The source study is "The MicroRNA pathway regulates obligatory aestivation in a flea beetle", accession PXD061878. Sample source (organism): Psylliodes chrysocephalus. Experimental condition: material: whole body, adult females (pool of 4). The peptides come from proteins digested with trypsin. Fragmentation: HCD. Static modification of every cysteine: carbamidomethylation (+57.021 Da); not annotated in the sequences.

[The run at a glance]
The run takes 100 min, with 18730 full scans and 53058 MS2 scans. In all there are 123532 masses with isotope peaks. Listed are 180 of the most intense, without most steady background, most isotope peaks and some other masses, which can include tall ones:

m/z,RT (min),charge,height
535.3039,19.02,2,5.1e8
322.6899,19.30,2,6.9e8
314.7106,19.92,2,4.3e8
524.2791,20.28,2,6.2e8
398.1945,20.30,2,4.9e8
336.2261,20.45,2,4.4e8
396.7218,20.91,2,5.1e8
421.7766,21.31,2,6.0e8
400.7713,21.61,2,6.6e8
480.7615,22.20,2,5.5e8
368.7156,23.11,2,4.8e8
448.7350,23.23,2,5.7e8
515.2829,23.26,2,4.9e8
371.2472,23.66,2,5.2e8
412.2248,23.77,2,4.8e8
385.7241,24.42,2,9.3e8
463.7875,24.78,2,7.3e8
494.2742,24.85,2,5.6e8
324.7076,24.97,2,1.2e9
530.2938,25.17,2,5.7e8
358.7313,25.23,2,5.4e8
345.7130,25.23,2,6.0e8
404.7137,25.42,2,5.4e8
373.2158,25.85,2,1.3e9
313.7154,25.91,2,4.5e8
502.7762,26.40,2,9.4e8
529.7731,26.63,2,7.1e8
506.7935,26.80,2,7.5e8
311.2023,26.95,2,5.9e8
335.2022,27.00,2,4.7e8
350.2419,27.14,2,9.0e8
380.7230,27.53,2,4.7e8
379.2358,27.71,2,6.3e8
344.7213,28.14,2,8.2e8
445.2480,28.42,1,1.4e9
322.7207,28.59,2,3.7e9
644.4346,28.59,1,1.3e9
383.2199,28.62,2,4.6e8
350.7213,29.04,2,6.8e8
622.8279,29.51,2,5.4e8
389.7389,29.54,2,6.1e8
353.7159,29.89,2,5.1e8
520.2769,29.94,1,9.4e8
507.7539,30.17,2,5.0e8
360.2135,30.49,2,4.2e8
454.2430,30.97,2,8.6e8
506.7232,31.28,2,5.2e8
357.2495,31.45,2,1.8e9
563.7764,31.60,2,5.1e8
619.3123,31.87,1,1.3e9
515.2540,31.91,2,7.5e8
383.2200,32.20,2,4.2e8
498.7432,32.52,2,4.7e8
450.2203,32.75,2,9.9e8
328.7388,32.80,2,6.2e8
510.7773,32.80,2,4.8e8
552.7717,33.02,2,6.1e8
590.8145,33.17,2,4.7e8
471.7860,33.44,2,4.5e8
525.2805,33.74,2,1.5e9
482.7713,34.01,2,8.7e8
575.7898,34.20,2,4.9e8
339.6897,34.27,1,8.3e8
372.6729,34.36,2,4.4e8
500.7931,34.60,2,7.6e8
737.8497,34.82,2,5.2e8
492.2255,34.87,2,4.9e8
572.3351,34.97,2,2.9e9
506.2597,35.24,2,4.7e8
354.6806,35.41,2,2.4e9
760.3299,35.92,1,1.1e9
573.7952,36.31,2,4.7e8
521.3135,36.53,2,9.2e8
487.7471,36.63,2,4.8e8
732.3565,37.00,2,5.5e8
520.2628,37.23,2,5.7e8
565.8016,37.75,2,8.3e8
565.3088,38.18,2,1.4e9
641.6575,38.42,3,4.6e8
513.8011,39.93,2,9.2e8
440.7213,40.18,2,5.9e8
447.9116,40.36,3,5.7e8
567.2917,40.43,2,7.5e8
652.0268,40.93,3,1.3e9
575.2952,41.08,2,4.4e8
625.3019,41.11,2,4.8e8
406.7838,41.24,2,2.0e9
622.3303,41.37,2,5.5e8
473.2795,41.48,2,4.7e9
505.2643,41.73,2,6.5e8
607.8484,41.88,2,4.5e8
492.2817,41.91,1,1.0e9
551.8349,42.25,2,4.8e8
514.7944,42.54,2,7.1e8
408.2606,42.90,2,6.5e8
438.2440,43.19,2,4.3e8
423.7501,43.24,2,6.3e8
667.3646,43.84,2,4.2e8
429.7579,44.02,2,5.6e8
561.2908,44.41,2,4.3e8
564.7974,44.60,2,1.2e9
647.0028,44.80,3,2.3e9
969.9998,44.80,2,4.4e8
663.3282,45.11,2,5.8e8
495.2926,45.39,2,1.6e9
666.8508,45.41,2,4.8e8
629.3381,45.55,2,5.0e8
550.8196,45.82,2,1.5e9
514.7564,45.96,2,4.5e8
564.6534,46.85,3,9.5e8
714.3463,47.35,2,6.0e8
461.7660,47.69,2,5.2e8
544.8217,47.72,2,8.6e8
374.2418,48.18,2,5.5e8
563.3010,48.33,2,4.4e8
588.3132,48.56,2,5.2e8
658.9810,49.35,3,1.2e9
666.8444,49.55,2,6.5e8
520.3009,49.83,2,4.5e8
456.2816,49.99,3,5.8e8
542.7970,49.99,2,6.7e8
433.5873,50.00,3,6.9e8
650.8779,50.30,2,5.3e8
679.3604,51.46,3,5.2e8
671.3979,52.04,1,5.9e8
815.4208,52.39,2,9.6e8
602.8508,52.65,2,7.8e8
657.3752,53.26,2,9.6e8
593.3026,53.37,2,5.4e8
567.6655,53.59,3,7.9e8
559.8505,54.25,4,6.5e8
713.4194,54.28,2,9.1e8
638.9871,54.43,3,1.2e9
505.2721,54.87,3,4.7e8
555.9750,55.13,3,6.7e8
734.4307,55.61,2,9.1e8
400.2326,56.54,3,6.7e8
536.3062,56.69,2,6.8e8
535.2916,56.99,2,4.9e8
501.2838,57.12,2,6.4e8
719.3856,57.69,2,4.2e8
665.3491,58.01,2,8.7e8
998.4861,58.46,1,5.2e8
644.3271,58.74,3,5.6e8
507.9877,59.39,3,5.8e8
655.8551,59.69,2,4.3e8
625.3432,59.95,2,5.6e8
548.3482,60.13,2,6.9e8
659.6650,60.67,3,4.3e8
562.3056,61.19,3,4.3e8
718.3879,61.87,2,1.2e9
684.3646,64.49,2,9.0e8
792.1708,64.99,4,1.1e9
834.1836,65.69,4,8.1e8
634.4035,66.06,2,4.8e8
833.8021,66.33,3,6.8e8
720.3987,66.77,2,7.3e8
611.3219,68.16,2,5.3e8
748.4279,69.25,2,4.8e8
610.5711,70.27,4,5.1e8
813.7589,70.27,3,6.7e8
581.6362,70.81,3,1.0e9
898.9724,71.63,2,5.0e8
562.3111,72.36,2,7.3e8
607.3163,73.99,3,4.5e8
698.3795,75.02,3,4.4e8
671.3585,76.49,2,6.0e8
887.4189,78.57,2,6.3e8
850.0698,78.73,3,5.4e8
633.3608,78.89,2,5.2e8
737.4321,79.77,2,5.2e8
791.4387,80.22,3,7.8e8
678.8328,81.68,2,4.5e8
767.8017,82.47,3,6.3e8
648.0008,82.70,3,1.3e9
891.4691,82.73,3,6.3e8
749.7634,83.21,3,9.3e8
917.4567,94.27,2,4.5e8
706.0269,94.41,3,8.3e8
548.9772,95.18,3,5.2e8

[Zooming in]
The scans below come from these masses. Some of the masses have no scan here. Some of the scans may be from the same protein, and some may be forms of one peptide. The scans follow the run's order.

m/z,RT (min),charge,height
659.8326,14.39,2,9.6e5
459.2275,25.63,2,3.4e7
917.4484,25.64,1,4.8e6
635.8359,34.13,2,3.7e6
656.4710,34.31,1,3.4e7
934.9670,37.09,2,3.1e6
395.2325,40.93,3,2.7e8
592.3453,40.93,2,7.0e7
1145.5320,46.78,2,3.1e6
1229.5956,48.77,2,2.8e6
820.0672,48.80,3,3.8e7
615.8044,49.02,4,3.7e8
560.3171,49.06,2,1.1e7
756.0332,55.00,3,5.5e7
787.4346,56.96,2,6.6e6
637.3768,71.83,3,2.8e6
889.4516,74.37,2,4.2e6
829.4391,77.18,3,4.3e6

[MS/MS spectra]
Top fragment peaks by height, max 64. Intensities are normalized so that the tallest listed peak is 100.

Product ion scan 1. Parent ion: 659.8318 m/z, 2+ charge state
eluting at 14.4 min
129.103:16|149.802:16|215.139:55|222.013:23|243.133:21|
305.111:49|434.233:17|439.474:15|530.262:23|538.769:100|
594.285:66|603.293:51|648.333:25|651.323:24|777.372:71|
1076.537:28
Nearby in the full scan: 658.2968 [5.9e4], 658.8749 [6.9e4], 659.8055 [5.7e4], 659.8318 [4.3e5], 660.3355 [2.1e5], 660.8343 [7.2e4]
Fragment ions: none made
Top candidate: no confident match

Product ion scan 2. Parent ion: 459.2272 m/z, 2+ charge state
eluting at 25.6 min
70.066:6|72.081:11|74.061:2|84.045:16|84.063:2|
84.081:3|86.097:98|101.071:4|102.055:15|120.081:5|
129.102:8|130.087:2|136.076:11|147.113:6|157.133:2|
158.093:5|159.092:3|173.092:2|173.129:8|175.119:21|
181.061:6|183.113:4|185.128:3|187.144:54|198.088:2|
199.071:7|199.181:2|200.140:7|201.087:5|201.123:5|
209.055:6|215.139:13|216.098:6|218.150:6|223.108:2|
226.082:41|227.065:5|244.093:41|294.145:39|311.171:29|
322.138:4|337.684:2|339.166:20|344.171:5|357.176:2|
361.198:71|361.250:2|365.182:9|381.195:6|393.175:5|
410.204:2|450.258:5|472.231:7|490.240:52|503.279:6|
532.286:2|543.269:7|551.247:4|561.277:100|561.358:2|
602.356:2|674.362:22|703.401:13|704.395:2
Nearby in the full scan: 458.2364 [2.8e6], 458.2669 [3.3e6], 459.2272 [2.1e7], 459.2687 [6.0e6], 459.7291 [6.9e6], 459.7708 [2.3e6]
Fragment ions:
immonium E-H2O	84.045
immonium L/I	86.097
a1	102.055
internal IA-CO	157.133
y1-NH3	158.093
immonium W	159.092
internal AE-CO	173.092
y1	175.119
internal IA	185.128
internal AE	201.087
a2	216.098
b2-H2O	226.082
b2-NH3	227.065
b2	244.093
y5++	337.684
b3-H2O	339.166
y2-NH3	344.171
b3	357.176
y2	361.198
b4-H2O	410.204
y3-H2O	472.231
y3	490.240
y4-H2O	543.269
y4	561.277
y5	674.362
Top candidate: ENIAEWR, 99%

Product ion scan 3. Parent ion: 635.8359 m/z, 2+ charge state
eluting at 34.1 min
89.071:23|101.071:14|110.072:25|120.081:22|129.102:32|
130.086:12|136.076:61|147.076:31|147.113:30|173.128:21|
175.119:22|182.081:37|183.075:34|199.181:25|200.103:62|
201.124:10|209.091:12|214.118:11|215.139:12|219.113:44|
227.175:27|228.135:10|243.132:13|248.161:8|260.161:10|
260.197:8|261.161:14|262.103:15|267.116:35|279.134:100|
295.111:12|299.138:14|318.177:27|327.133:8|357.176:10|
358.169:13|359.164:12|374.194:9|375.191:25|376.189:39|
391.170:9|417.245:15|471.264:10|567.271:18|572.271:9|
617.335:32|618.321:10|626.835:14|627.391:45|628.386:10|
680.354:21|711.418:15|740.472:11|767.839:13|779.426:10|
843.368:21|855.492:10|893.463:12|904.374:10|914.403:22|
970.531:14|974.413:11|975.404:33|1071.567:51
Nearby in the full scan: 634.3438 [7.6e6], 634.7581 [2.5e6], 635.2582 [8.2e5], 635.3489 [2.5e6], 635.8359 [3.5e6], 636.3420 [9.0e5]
Fragment ions: none made
Top candidate: unidentified
A peptide near this m/z would explain some peaks: GHVCIIVNVASQCGYTK, 3+, precursor 635.98. Ions: y1 147.113, y2 248.161, b5 567.271, b6 680.354, b7 779.426, y7 843.368, b8 893.463, y8 914.403

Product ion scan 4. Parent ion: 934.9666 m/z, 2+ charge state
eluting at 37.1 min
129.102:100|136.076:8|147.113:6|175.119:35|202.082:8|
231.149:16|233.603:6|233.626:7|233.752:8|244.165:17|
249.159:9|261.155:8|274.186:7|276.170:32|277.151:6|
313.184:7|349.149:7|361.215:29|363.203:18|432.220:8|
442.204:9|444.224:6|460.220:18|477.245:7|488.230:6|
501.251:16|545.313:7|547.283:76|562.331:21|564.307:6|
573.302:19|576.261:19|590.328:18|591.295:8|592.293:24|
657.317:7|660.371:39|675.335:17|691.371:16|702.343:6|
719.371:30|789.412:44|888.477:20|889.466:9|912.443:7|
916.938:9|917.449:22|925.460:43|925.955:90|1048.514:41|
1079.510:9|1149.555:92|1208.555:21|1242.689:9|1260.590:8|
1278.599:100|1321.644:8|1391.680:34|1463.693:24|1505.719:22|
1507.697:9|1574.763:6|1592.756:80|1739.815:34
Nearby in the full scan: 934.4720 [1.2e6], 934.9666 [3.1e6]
Fragment ions:
y1	175.119
internal SN	202.082
y2	274.186
b2	276.170
internal FSN	349.149
y3	361.215
b3	363.203
b4-NH3	460.220
b4	477.245
y5	547.283
a5	562.331
b5-NH3	573.302
b5	590.328
y6	660.371
a6	691.371
b6-NH3	702.343
b6	719.371
y7	789.412
y8	888.477
precursor-H2O++	925.460
precursor-NH3++	925.955
y9	1048.514
b9	1079.510
y10	1149.555
b10	1208.555
y11-H2O	1260.590
y11	1278.599
b11	1321.644
y12	1391.680
y13	1505.719
b13	1507.697
y14-H2O	1574.763
y14	1592.756
y15	1739.815
Top candidate: KFSNLETCVEIGESVR isolated at M+1, 99%

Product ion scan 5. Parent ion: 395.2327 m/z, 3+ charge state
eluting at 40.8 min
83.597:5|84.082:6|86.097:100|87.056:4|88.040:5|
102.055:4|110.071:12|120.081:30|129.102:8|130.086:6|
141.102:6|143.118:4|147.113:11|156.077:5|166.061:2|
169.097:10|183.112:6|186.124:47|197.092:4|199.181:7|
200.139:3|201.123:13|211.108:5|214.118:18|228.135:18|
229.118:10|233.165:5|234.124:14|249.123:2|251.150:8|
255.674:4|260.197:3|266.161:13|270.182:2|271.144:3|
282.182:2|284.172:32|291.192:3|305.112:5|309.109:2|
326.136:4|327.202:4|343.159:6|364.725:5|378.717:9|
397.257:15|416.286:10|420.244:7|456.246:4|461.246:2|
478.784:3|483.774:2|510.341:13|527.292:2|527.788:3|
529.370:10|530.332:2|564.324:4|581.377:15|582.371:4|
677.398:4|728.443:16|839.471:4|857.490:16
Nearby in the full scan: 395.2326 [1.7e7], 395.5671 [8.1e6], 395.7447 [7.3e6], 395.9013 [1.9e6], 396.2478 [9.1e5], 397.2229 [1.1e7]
Fragment ions:
immonium K-NH3	84.082
immonium L/I	86.097
immonium N	87.056
immonium E	102.055
immonium H	110.071
immonium F	120.081
y1-H2O	129.102
y1-NH3	130.086
y1	147.113
internal NV-CO	186.124
a2	200.139
internal VE-CO	201.123
b2-NH3	211.108
internal NV	214.118
b2	228.135
internal VE	229.118
internal IH	251.150
y4++	255.674
y2-H2O	266.161
y2	284.172
y5++	291.192
b3	327.202
internal NVE	343.159
y6++	364.725
y3	397.257
y7-H2O++	420.244
b4	456.246
y8++	478.784
y4	510.341
y9-NH3++	527.292
y5	581.377
y6	728.443
y7-H2O	839.471
y7	857.490
Top candidate: INVEFALIHK, 90%; else LNVEFALIHK, 10%

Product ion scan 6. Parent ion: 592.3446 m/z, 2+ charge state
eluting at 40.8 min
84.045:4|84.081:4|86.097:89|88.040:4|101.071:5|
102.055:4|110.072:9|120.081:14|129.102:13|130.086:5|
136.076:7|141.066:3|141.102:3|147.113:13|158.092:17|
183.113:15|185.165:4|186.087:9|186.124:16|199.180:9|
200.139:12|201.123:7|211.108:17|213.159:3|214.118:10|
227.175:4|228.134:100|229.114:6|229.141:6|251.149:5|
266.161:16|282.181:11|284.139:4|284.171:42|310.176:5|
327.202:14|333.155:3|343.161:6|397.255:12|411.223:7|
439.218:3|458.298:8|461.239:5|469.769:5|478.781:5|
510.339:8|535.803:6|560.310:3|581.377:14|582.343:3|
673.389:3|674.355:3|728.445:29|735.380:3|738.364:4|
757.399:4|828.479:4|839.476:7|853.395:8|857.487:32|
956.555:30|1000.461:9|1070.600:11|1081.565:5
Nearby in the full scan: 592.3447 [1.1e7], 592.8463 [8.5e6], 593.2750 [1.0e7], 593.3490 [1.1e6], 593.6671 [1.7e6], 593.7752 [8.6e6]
The same neutral mass as scan 5, in a different charge state and at about the same time. Recurring here: that scan's y1, y2, y3, y4, y5, y6, y7 and y8++.
Fragment ions:
immonium E-H2O	84.045
immonium K-NH3	84.081
immonium L/I	86.097
immonium E	102.055
immonium H	110.072
immonium F	120.081
y1-H2O	129.102
y1-NH3	130.086
y1	147.113
internal NV-CO	186.124
internal LI-CO	199.180
a2	200.139
b2-NH3	211.108
internal NV	214.118
internal LI	227.175
b2	228.134
internal IH	251.149
y2-H2O	266.161
y2	284.171
b3-NH3	310.176
b3	327.202
internal NVE	343.161
y3	397.255
b4-NH3	439.218
internal EFAL	461.239
y8++	478.781
y4	510.339
y9++	535.803
y5	581.377
b6	674.355
y6	728.445
y7-H2O	839.476
y7	857.487
y8	956.555
y9	1070.600
Top candidate: INVEFALIHK, 90%; else LNVEFALIHK, 10%
Apparently also in the isolation window: NAFDTFDVEK, 2+, precursor 593.27. Ions: b2 186.087, b3 333.155, y6 738.364, y7 853.395, y8 1000.461

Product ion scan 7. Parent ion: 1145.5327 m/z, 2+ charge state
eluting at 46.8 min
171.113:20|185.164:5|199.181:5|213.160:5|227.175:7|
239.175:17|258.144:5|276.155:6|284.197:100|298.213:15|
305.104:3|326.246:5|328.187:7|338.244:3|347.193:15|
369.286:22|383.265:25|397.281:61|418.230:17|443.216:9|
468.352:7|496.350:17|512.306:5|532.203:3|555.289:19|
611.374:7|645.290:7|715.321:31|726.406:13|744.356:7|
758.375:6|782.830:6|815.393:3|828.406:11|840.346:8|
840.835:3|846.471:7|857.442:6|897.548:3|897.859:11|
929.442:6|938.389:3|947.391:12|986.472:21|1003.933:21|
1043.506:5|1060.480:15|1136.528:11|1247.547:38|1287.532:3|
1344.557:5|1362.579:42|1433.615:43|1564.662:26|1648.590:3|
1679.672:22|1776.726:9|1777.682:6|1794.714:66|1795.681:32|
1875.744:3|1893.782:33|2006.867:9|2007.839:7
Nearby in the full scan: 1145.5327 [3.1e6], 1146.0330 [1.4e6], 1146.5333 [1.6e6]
Fragment ions:
b2	171.113
internal LV-CO	185.164
internal IL-CO	199.181
internal LV	213.160
internal IL	227.175
y2-H2O	258.144
y2	276.155
b3	284.197
internal AIL	298.213
internal ILV	326.246
internal LVD	328.187
y3	347.193
a4	369.286
b4	397.281
y4	418.230
internal LVDD	443.216
a5	468.352
b5	496.350
y5	555.289
b6	611.374
y6	715.321
b7	726.406
y14++	782.830
y7	828.406
y15++	840.346
b8	857.442
y16++	897.859
y8	929.442
y17-H2O++	938.389
y17++	947.391
y9	986.472
y18++	1003.933
b10	1043.506
y19++	1060.480
precursor-H2O++	1136.528
y11	1247.547
y12-H2O	1344.557
y12	1362.579
y13	1433.615
y14	1564.662
y15	1679.672
y16-NH3	1777.682
y16	1794.714
y17-H2O	1875.744
y17	1893.782
y18	2006.867
Top candidate: VAILVDDMADTCGTICHAAEK, 99%

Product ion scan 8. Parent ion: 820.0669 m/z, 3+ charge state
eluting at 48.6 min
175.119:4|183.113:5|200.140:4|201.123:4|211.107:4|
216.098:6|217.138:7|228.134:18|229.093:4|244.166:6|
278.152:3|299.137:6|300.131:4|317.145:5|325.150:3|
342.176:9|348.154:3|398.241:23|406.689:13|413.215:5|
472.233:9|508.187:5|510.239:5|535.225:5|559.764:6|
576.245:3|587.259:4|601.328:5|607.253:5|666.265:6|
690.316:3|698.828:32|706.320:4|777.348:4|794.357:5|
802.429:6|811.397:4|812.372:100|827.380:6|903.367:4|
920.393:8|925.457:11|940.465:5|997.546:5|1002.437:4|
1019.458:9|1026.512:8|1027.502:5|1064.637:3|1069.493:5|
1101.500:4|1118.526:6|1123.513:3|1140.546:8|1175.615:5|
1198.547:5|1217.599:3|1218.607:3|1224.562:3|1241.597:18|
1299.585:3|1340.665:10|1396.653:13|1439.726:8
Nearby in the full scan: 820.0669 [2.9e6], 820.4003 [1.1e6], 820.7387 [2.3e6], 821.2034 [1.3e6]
Fragment ions:
internal VT-H2O	183.113
a2	200.140
internal VT	201.123
b2-NH3	211.107
internal TN	216.098
b2	228.134
internal NN	229.093
y2	278.152
internal TNT-H2O	299.137
internal NNA	300.131
internal TNT	317.145
b3-NH3	325.150
b3	342.176
internal FEA	348.154
y7++	406.689
b4	413.215
y4	472.233
internal ACFE	508.187
internal PQDGH	535.225
y5	587.259
internal PQDGHM	666.265
y7-H2O	794.357
y7	812.372
b8-NH3	903.367
b8	920.393
y8	925.457
b9-NH3	1002.437
b9	1019.458
y9	1026.512
b10-NH3	1101.500
b10	1118.526
y10-NH3	1123.513
y10	1140.546
b11	1217.599
b11 13C	1218.607
y11-NH3	1224.562
y11	1241.597
y12	1340.665
y13	1439.726
Top candidate: INNACFEAVVVTNTIPQDGHMK, 99%

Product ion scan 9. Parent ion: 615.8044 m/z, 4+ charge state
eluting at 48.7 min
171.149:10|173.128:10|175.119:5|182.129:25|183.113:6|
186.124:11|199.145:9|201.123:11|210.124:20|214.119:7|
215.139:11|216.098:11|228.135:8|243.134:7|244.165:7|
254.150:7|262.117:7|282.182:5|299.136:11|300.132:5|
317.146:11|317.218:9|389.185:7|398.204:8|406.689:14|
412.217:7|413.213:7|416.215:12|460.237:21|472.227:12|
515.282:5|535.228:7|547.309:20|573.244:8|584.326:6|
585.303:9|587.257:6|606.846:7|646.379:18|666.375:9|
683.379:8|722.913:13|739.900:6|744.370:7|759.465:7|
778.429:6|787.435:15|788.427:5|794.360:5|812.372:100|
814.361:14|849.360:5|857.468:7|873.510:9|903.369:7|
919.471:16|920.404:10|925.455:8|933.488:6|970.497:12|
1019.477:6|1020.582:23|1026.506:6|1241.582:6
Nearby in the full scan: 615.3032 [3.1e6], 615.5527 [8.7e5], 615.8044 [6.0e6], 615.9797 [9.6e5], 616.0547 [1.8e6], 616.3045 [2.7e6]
Fragment ions:
b2-H2O	210.124
b2	228.135
internal TNT-H2O	299.136
internal NNA	300.132
internal TNT	317.146
y7++	406.689
b4	413.213
internal VTNT	416.215
y4	472.227
internal PQDGH	535.228
b5	573.244
y5	587.257
y20+++	744.370
y7-H2O	794.360
y7	812.372
b7	849.360
b8-NH3	903.369
b8	920.404
y8	925.455
b9	1019.477
y9	1026.506
y11	1241.582
Top candidate: INNACFEAVVVTNTIPQDGHMK isolated at M+2, 99%

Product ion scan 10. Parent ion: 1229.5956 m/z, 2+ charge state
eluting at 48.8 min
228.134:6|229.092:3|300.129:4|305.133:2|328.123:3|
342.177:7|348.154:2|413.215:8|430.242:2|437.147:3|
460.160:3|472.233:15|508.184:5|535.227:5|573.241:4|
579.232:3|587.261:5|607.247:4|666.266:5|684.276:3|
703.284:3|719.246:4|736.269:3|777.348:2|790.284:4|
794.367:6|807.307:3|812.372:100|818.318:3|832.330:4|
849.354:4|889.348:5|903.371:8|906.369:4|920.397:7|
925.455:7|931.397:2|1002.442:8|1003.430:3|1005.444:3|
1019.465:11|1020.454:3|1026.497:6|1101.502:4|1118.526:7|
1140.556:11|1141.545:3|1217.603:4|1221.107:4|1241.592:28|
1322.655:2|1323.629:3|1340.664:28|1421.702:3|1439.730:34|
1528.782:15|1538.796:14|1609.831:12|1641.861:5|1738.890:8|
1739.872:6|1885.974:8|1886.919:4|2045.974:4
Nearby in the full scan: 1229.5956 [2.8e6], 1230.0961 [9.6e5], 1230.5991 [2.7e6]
The same neutral mass as scan 8, at another charge and at about the same time. The peaks in common include that scan's y5, y7, y8, y9, y10, y11, y12 and y13.
Fragment ions:
b2	228.134
internal NN	229.092
internal NNA	300.129
b3	342.177
internal FEA	348.154
b4	413.215
internal CFE	437.147
internal NNAC	460.160
y4	472.233
internal ACFE	508.184
internal PQDGH	535.227
b5	573.241
y5	587.261
internal PQDGHM	666.266
b6-NH3	703.284
y7-H2O	794.367
y7	812.372
b7-NH3	832.330
b7	849.354
b8-NH3	903.371
b8	920.397
y8	925.455
b9-NH3	1002.442
b9	1019.465
y9	1026.497
b10-NH3	1101.502
b10	1118.526
y10	1140.556
b11	1217.603
y11	1241.592
y12-H2O	1322.655
y12-NH3	1323.629
y12	1340.664
y13	1439.730
y14	1538.796
y15	1609.831
y16	1738.890
y18	2045.974
Top candidate: INNACFEAVVVTNTIPQDGHMK, 99%

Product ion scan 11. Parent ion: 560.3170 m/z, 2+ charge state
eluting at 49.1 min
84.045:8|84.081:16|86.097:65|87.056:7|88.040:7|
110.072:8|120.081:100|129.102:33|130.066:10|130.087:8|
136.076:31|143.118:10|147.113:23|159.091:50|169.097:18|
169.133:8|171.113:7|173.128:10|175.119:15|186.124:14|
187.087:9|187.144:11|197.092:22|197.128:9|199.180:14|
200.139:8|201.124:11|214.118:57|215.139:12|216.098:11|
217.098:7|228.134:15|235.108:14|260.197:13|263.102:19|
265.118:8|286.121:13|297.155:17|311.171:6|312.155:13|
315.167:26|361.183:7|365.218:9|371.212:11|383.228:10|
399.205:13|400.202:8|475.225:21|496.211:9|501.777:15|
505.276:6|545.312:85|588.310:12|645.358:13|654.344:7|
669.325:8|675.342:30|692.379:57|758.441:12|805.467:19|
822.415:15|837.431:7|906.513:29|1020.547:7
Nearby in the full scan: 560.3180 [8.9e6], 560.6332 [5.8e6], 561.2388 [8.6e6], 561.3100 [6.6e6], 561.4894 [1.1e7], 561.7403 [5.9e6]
Fragment ions:
immonium K-NH3	84.081
immonium L/I	86.097
immonium N	87.056
immonium F	120.081
y1-H2O	129.102
y1-NH3	130.087
y1	147.113
a2	186.124
internal TL-CO	187.144
b2-NH3	197.092
internal TL-H2O	197.128
b2	214.118
internal TL	215.139
internal NT	216.098
y2	260.197
internal PGM	286.121
b3-H2O	297.155
b3	315.167
internal PGMI	399.205
y9-H2O++	501.777
y5	545.312
y6	692.379
y7	805.467
y8	906.513
y9	1020.547
Top candidate: VNTLFPGMIK, 99%

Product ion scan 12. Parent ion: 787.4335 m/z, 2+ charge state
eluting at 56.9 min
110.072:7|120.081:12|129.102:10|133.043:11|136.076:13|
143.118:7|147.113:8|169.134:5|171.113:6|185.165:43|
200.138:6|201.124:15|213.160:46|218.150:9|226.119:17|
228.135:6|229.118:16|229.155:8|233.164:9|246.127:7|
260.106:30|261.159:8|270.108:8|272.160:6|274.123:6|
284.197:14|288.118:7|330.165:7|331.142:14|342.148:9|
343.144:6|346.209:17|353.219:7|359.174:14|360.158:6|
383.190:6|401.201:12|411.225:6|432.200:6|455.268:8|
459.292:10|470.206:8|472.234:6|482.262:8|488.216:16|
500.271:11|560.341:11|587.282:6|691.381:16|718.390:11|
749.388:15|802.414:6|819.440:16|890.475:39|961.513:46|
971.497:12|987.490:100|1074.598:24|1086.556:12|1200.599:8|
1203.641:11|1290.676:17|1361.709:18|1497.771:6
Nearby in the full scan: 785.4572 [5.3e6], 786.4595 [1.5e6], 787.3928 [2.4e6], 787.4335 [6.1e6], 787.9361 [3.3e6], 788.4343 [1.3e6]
Fragment ions:
y1-H2O	129.102
internal LG-CO	143.118
y1	147.113
internal LG	171.113
a2	185.165
y2-H2O	200.138
y2-NH3	201.124
b2	213.160
y2	218.150
internal QM	260.106
internal ASE-H2O	270.108
y3-NH3	272.160
b3	284.197
internal ASE	288.118
internal SEL	330.165
internal AQM	331.142
y4	346.209
b4-H2O	353.219
internal LASE	401.201
y5	459.292
b5-H2O	482.262
b5	500.271
y6	560.341
y7	691.381
y8-NH3	802.414
y8	819.440
y9	890.475
y10	961.513
y11	1074.598
y12	1203.641
y13	1290.676
y14	1361.709
Top candidate: VLASELAAQMTLGAAK, 99%

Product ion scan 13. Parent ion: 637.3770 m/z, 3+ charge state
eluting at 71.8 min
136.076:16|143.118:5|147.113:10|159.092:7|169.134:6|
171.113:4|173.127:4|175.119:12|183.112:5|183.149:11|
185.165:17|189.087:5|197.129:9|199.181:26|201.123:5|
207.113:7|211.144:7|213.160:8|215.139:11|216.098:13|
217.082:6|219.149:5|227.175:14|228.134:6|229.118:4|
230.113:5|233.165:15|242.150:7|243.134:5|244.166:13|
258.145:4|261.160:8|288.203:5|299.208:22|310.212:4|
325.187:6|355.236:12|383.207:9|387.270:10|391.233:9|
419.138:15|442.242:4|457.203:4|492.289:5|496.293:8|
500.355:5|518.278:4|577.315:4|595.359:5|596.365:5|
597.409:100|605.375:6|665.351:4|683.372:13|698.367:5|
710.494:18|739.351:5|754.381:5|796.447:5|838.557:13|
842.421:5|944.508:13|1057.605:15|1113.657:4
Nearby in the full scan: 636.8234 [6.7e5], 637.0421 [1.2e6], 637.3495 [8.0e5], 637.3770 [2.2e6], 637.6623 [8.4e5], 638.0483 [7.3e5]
Fragment ions:
internal LS-CO	173.127
y1	175.119
internal LS-H2O	183.112
internal LP-CO	183.149
internal IV-CO	185.165
internal ST	189.087
a2	199.181
internal LS	201.123
internal LP	211.144
internal IV	213.160
b2	227.175
internal QV	228.134
internal DL	229.118
internal TQ	230.113
internal IQ	242.150
y2	288.203
y5++	299.208
internal PIV	310.212
b3	355.236
y3	387.270
internal QVND	457.203
y4	500.355
y5	597.409
b6	683.372
y6	710.494
b7	796.447
y7	838.557
y10	1113.657
Top candidate: IIQVNDLSSTQLPIVIR isolated at M+1, 99%

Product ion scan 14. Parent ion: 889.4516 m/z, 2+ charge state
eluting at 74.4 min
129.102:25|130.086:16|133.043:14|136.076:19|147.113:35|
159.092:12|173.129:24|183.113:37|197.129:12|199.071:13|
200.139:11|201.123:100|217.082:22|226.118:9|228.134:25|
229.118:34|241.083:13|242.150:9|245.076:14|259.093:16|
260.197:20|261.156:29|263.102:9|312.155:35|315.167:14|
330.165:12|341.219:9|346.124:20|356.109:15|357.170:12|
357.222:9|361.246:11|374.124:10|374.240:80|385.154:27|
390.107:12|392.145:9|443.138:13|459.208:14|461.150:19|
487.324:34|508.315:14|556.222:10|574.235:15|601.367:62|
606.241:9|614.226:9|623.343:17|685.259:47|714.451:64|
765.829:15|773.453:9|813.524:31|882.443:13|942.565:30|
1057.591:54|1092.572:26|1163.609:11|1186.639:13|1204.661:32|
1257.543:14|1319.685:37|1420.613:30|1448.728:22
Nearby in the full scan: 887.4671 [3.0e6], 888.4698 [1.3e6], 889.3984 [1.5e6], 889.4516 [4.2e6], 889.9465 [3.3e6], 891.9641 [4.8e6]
Fragment ions:
y1-H2O	129.102
y1-NH3	130.086
y1	147.113
a2	173.129
b2-H2O	183.113
internal SE-H2O	199.071
internal LN-CO	200.139
b2	201.123
internal SE	217.082
internal LN	228.134
internal EV	229.118
internal EE-H2O	241.083
internal ED	245.076
internal EE	259.093
y2	260.197
internal DF	263.102
b3-H2O	312.155
b3	330.165
internal LNI	341.219
internal SEE	346.124
y3	374.240
internal EDF	392.145
b4	459.208
internal SEED	461.150
y4	487.324
b5-H2O	556.222
b5	574.235
y5	601.367
y6	714.451
y7	813.524
y8	942.565
y9	1057.591
y10-H2O	1186.639
y10	1204.661
y11	1319.685
y12	1448.728
Top candidate: LSEEDFDEVLNINLK, 90%

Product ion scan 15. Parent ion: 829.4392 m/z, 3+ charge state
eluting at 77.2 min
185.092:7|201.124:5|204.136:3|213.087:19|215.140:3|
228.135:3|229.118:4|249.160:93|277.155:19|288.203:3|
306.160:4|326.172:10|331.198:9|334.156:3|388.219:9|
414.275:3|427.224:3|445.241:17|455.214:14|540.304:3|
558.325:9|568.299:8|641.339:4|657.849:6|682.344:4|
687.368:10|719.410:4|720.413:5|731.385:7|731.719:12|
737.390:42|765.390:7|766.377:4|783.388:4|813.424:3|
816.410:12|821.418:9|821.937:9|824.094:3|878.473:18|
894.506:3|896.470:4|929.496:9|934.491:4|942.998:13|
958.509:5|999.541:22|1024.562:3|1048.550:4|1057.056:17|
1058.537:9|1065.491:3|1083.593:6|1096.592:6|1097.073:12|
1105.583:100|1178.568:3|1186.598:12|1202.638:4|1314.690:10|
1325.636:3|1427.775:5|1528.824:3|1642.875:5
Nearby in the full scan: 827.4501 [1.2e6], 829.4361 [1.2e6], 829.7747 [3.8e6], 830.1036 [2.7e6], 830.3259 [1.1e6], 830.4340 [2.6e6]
Fragment ions:
internal PS	185.092
internal DL-CO	201.124
internal PD	213.087
internal TL	215.140
internal LN	228.135
internal DL	229.118
a2	249.160
b2	277.155
internal IPD	326.172
y3	331.198
y4	388.219
y5	445.241
internal PDLE	455.214
y6	558.325
internal PDLEL	568.299
y12++	657.849
internal PDLELN	682.344
y7	687.368
y20+++	737.390
y15-NH3++	813.424
y8	816.410
y15++	821.937
y16++	878.473
y9	929.496
y17-NH3++	934.491
y17++	942.998
y18++	999.541
y19-NH3++	1048.550
y19++	1057.056
y10	1058.537
y20-NH3++	1097.073
y20++	1105.583
y11	1186.598
y12	1314.690
y13	1427.775
y14	1528.824
y15	1642.875
Top candidate: YIPDLELNTLKQELEELGGPSK, 99%

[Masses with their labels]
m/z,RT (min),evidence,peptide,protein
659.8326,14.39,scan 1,unknown,-
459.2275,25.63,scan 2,ENIAEWR,ribose-phosphate diphosphokinase (A0A9P0CKQ8)
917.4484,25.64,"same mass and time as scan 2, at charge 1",ENIAEWR,ribose-phosphate diphosphokinase (A0A9P0CKQ8)
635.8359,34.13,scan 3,unknown,-
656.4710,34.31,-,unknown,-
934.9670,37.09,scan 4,KFSNLETCVEIGESVR isolated at M+1,ribose-phosphate diphosphokinase (A0A9P0CKQ8)
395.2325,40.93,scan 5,INVEFALIHK,ribose-phosphate diphosphokinase (A0A9P0CKQ8)
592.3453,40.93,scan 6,INVEFALIHK,ribose-phosphate diphosphokinase (A0A9P0CKQ8)
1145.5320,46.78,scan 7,VAILVDDMADTCGTICHAAEK,ribose-phosphate diphosphokinase (A0A9P0CKQ8)
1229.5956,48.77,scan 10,INNACFEAVVVTNTIPQDGHMK,ribose-phosphate diphosphokinase (A0A9P0CKQ8)
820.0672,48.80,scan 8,INNACFEAVVVTNTIPQDGHMK,ribose-phosphate diphosphokinase (A0A9P0CKQ8)
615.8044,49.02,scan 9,INNACFEAVVVTNTIPQDGHMK isolated at M+2,ribose-phosphate diphosphokinase (A0A9P0CKQ8)
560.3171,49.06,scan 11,VNTLFPGMIK,(3R)-3-hydroxyacyl-CoA dehydrogenase (A0A9P0D606)
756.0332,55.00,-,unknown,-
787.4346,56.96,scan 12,VLASELAAQMTLGAAK,Pyrroline-5-carboxylate reductase (A0A9P0GH33)
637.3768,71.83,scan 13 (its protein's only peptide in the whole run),IIQVNDLSSTQLPIVIR isolated at M+1,Small ribosomal subunit protein uS10 domain-containing protein (A0A9P0G5E6) (rests on one peptide)
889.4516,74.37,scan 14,LSEEDFDEVLNINLK,(3R)-3-hydroxyacyl-CoA dehydrogenase (A0A9P0D606)
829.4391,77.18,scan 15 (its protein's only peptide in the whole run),YIPDLELNTLKQELEELGGPSK,Small ribosomal subunit protein uS10 domain-containing protein (A0A9P0G5E6) (rests on one peptide)

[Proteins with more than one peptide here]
- Scans 2, 4, 5, 6, 7, 8, 9 and 10: 5 peptides of ribose-phosphate diphosphokinase (PSYICH_LOCUS4971, A0A9P0CKQ8). These scans cover residues 81-96, 225-231, 253-262, 283-303 and 329-350 of its 386 residues.
- Scans 11 and 14: 2 peptides of (3R)-3-hydroxyacyl-CoA dehydrogenase (PSYICH_LOCUS10831, A0A9P0D606). These scans cover residues 103-117 and 183-192 of its 247 residues.
- Scans 13 and 15: 2 peptides of Small ribosomal subunit protein uS10 domain-containing protein (PSYICH_LOCUS412, A0A9P0G5E6). These scans cover residues 114-130 and 156-177 of its 180 residues.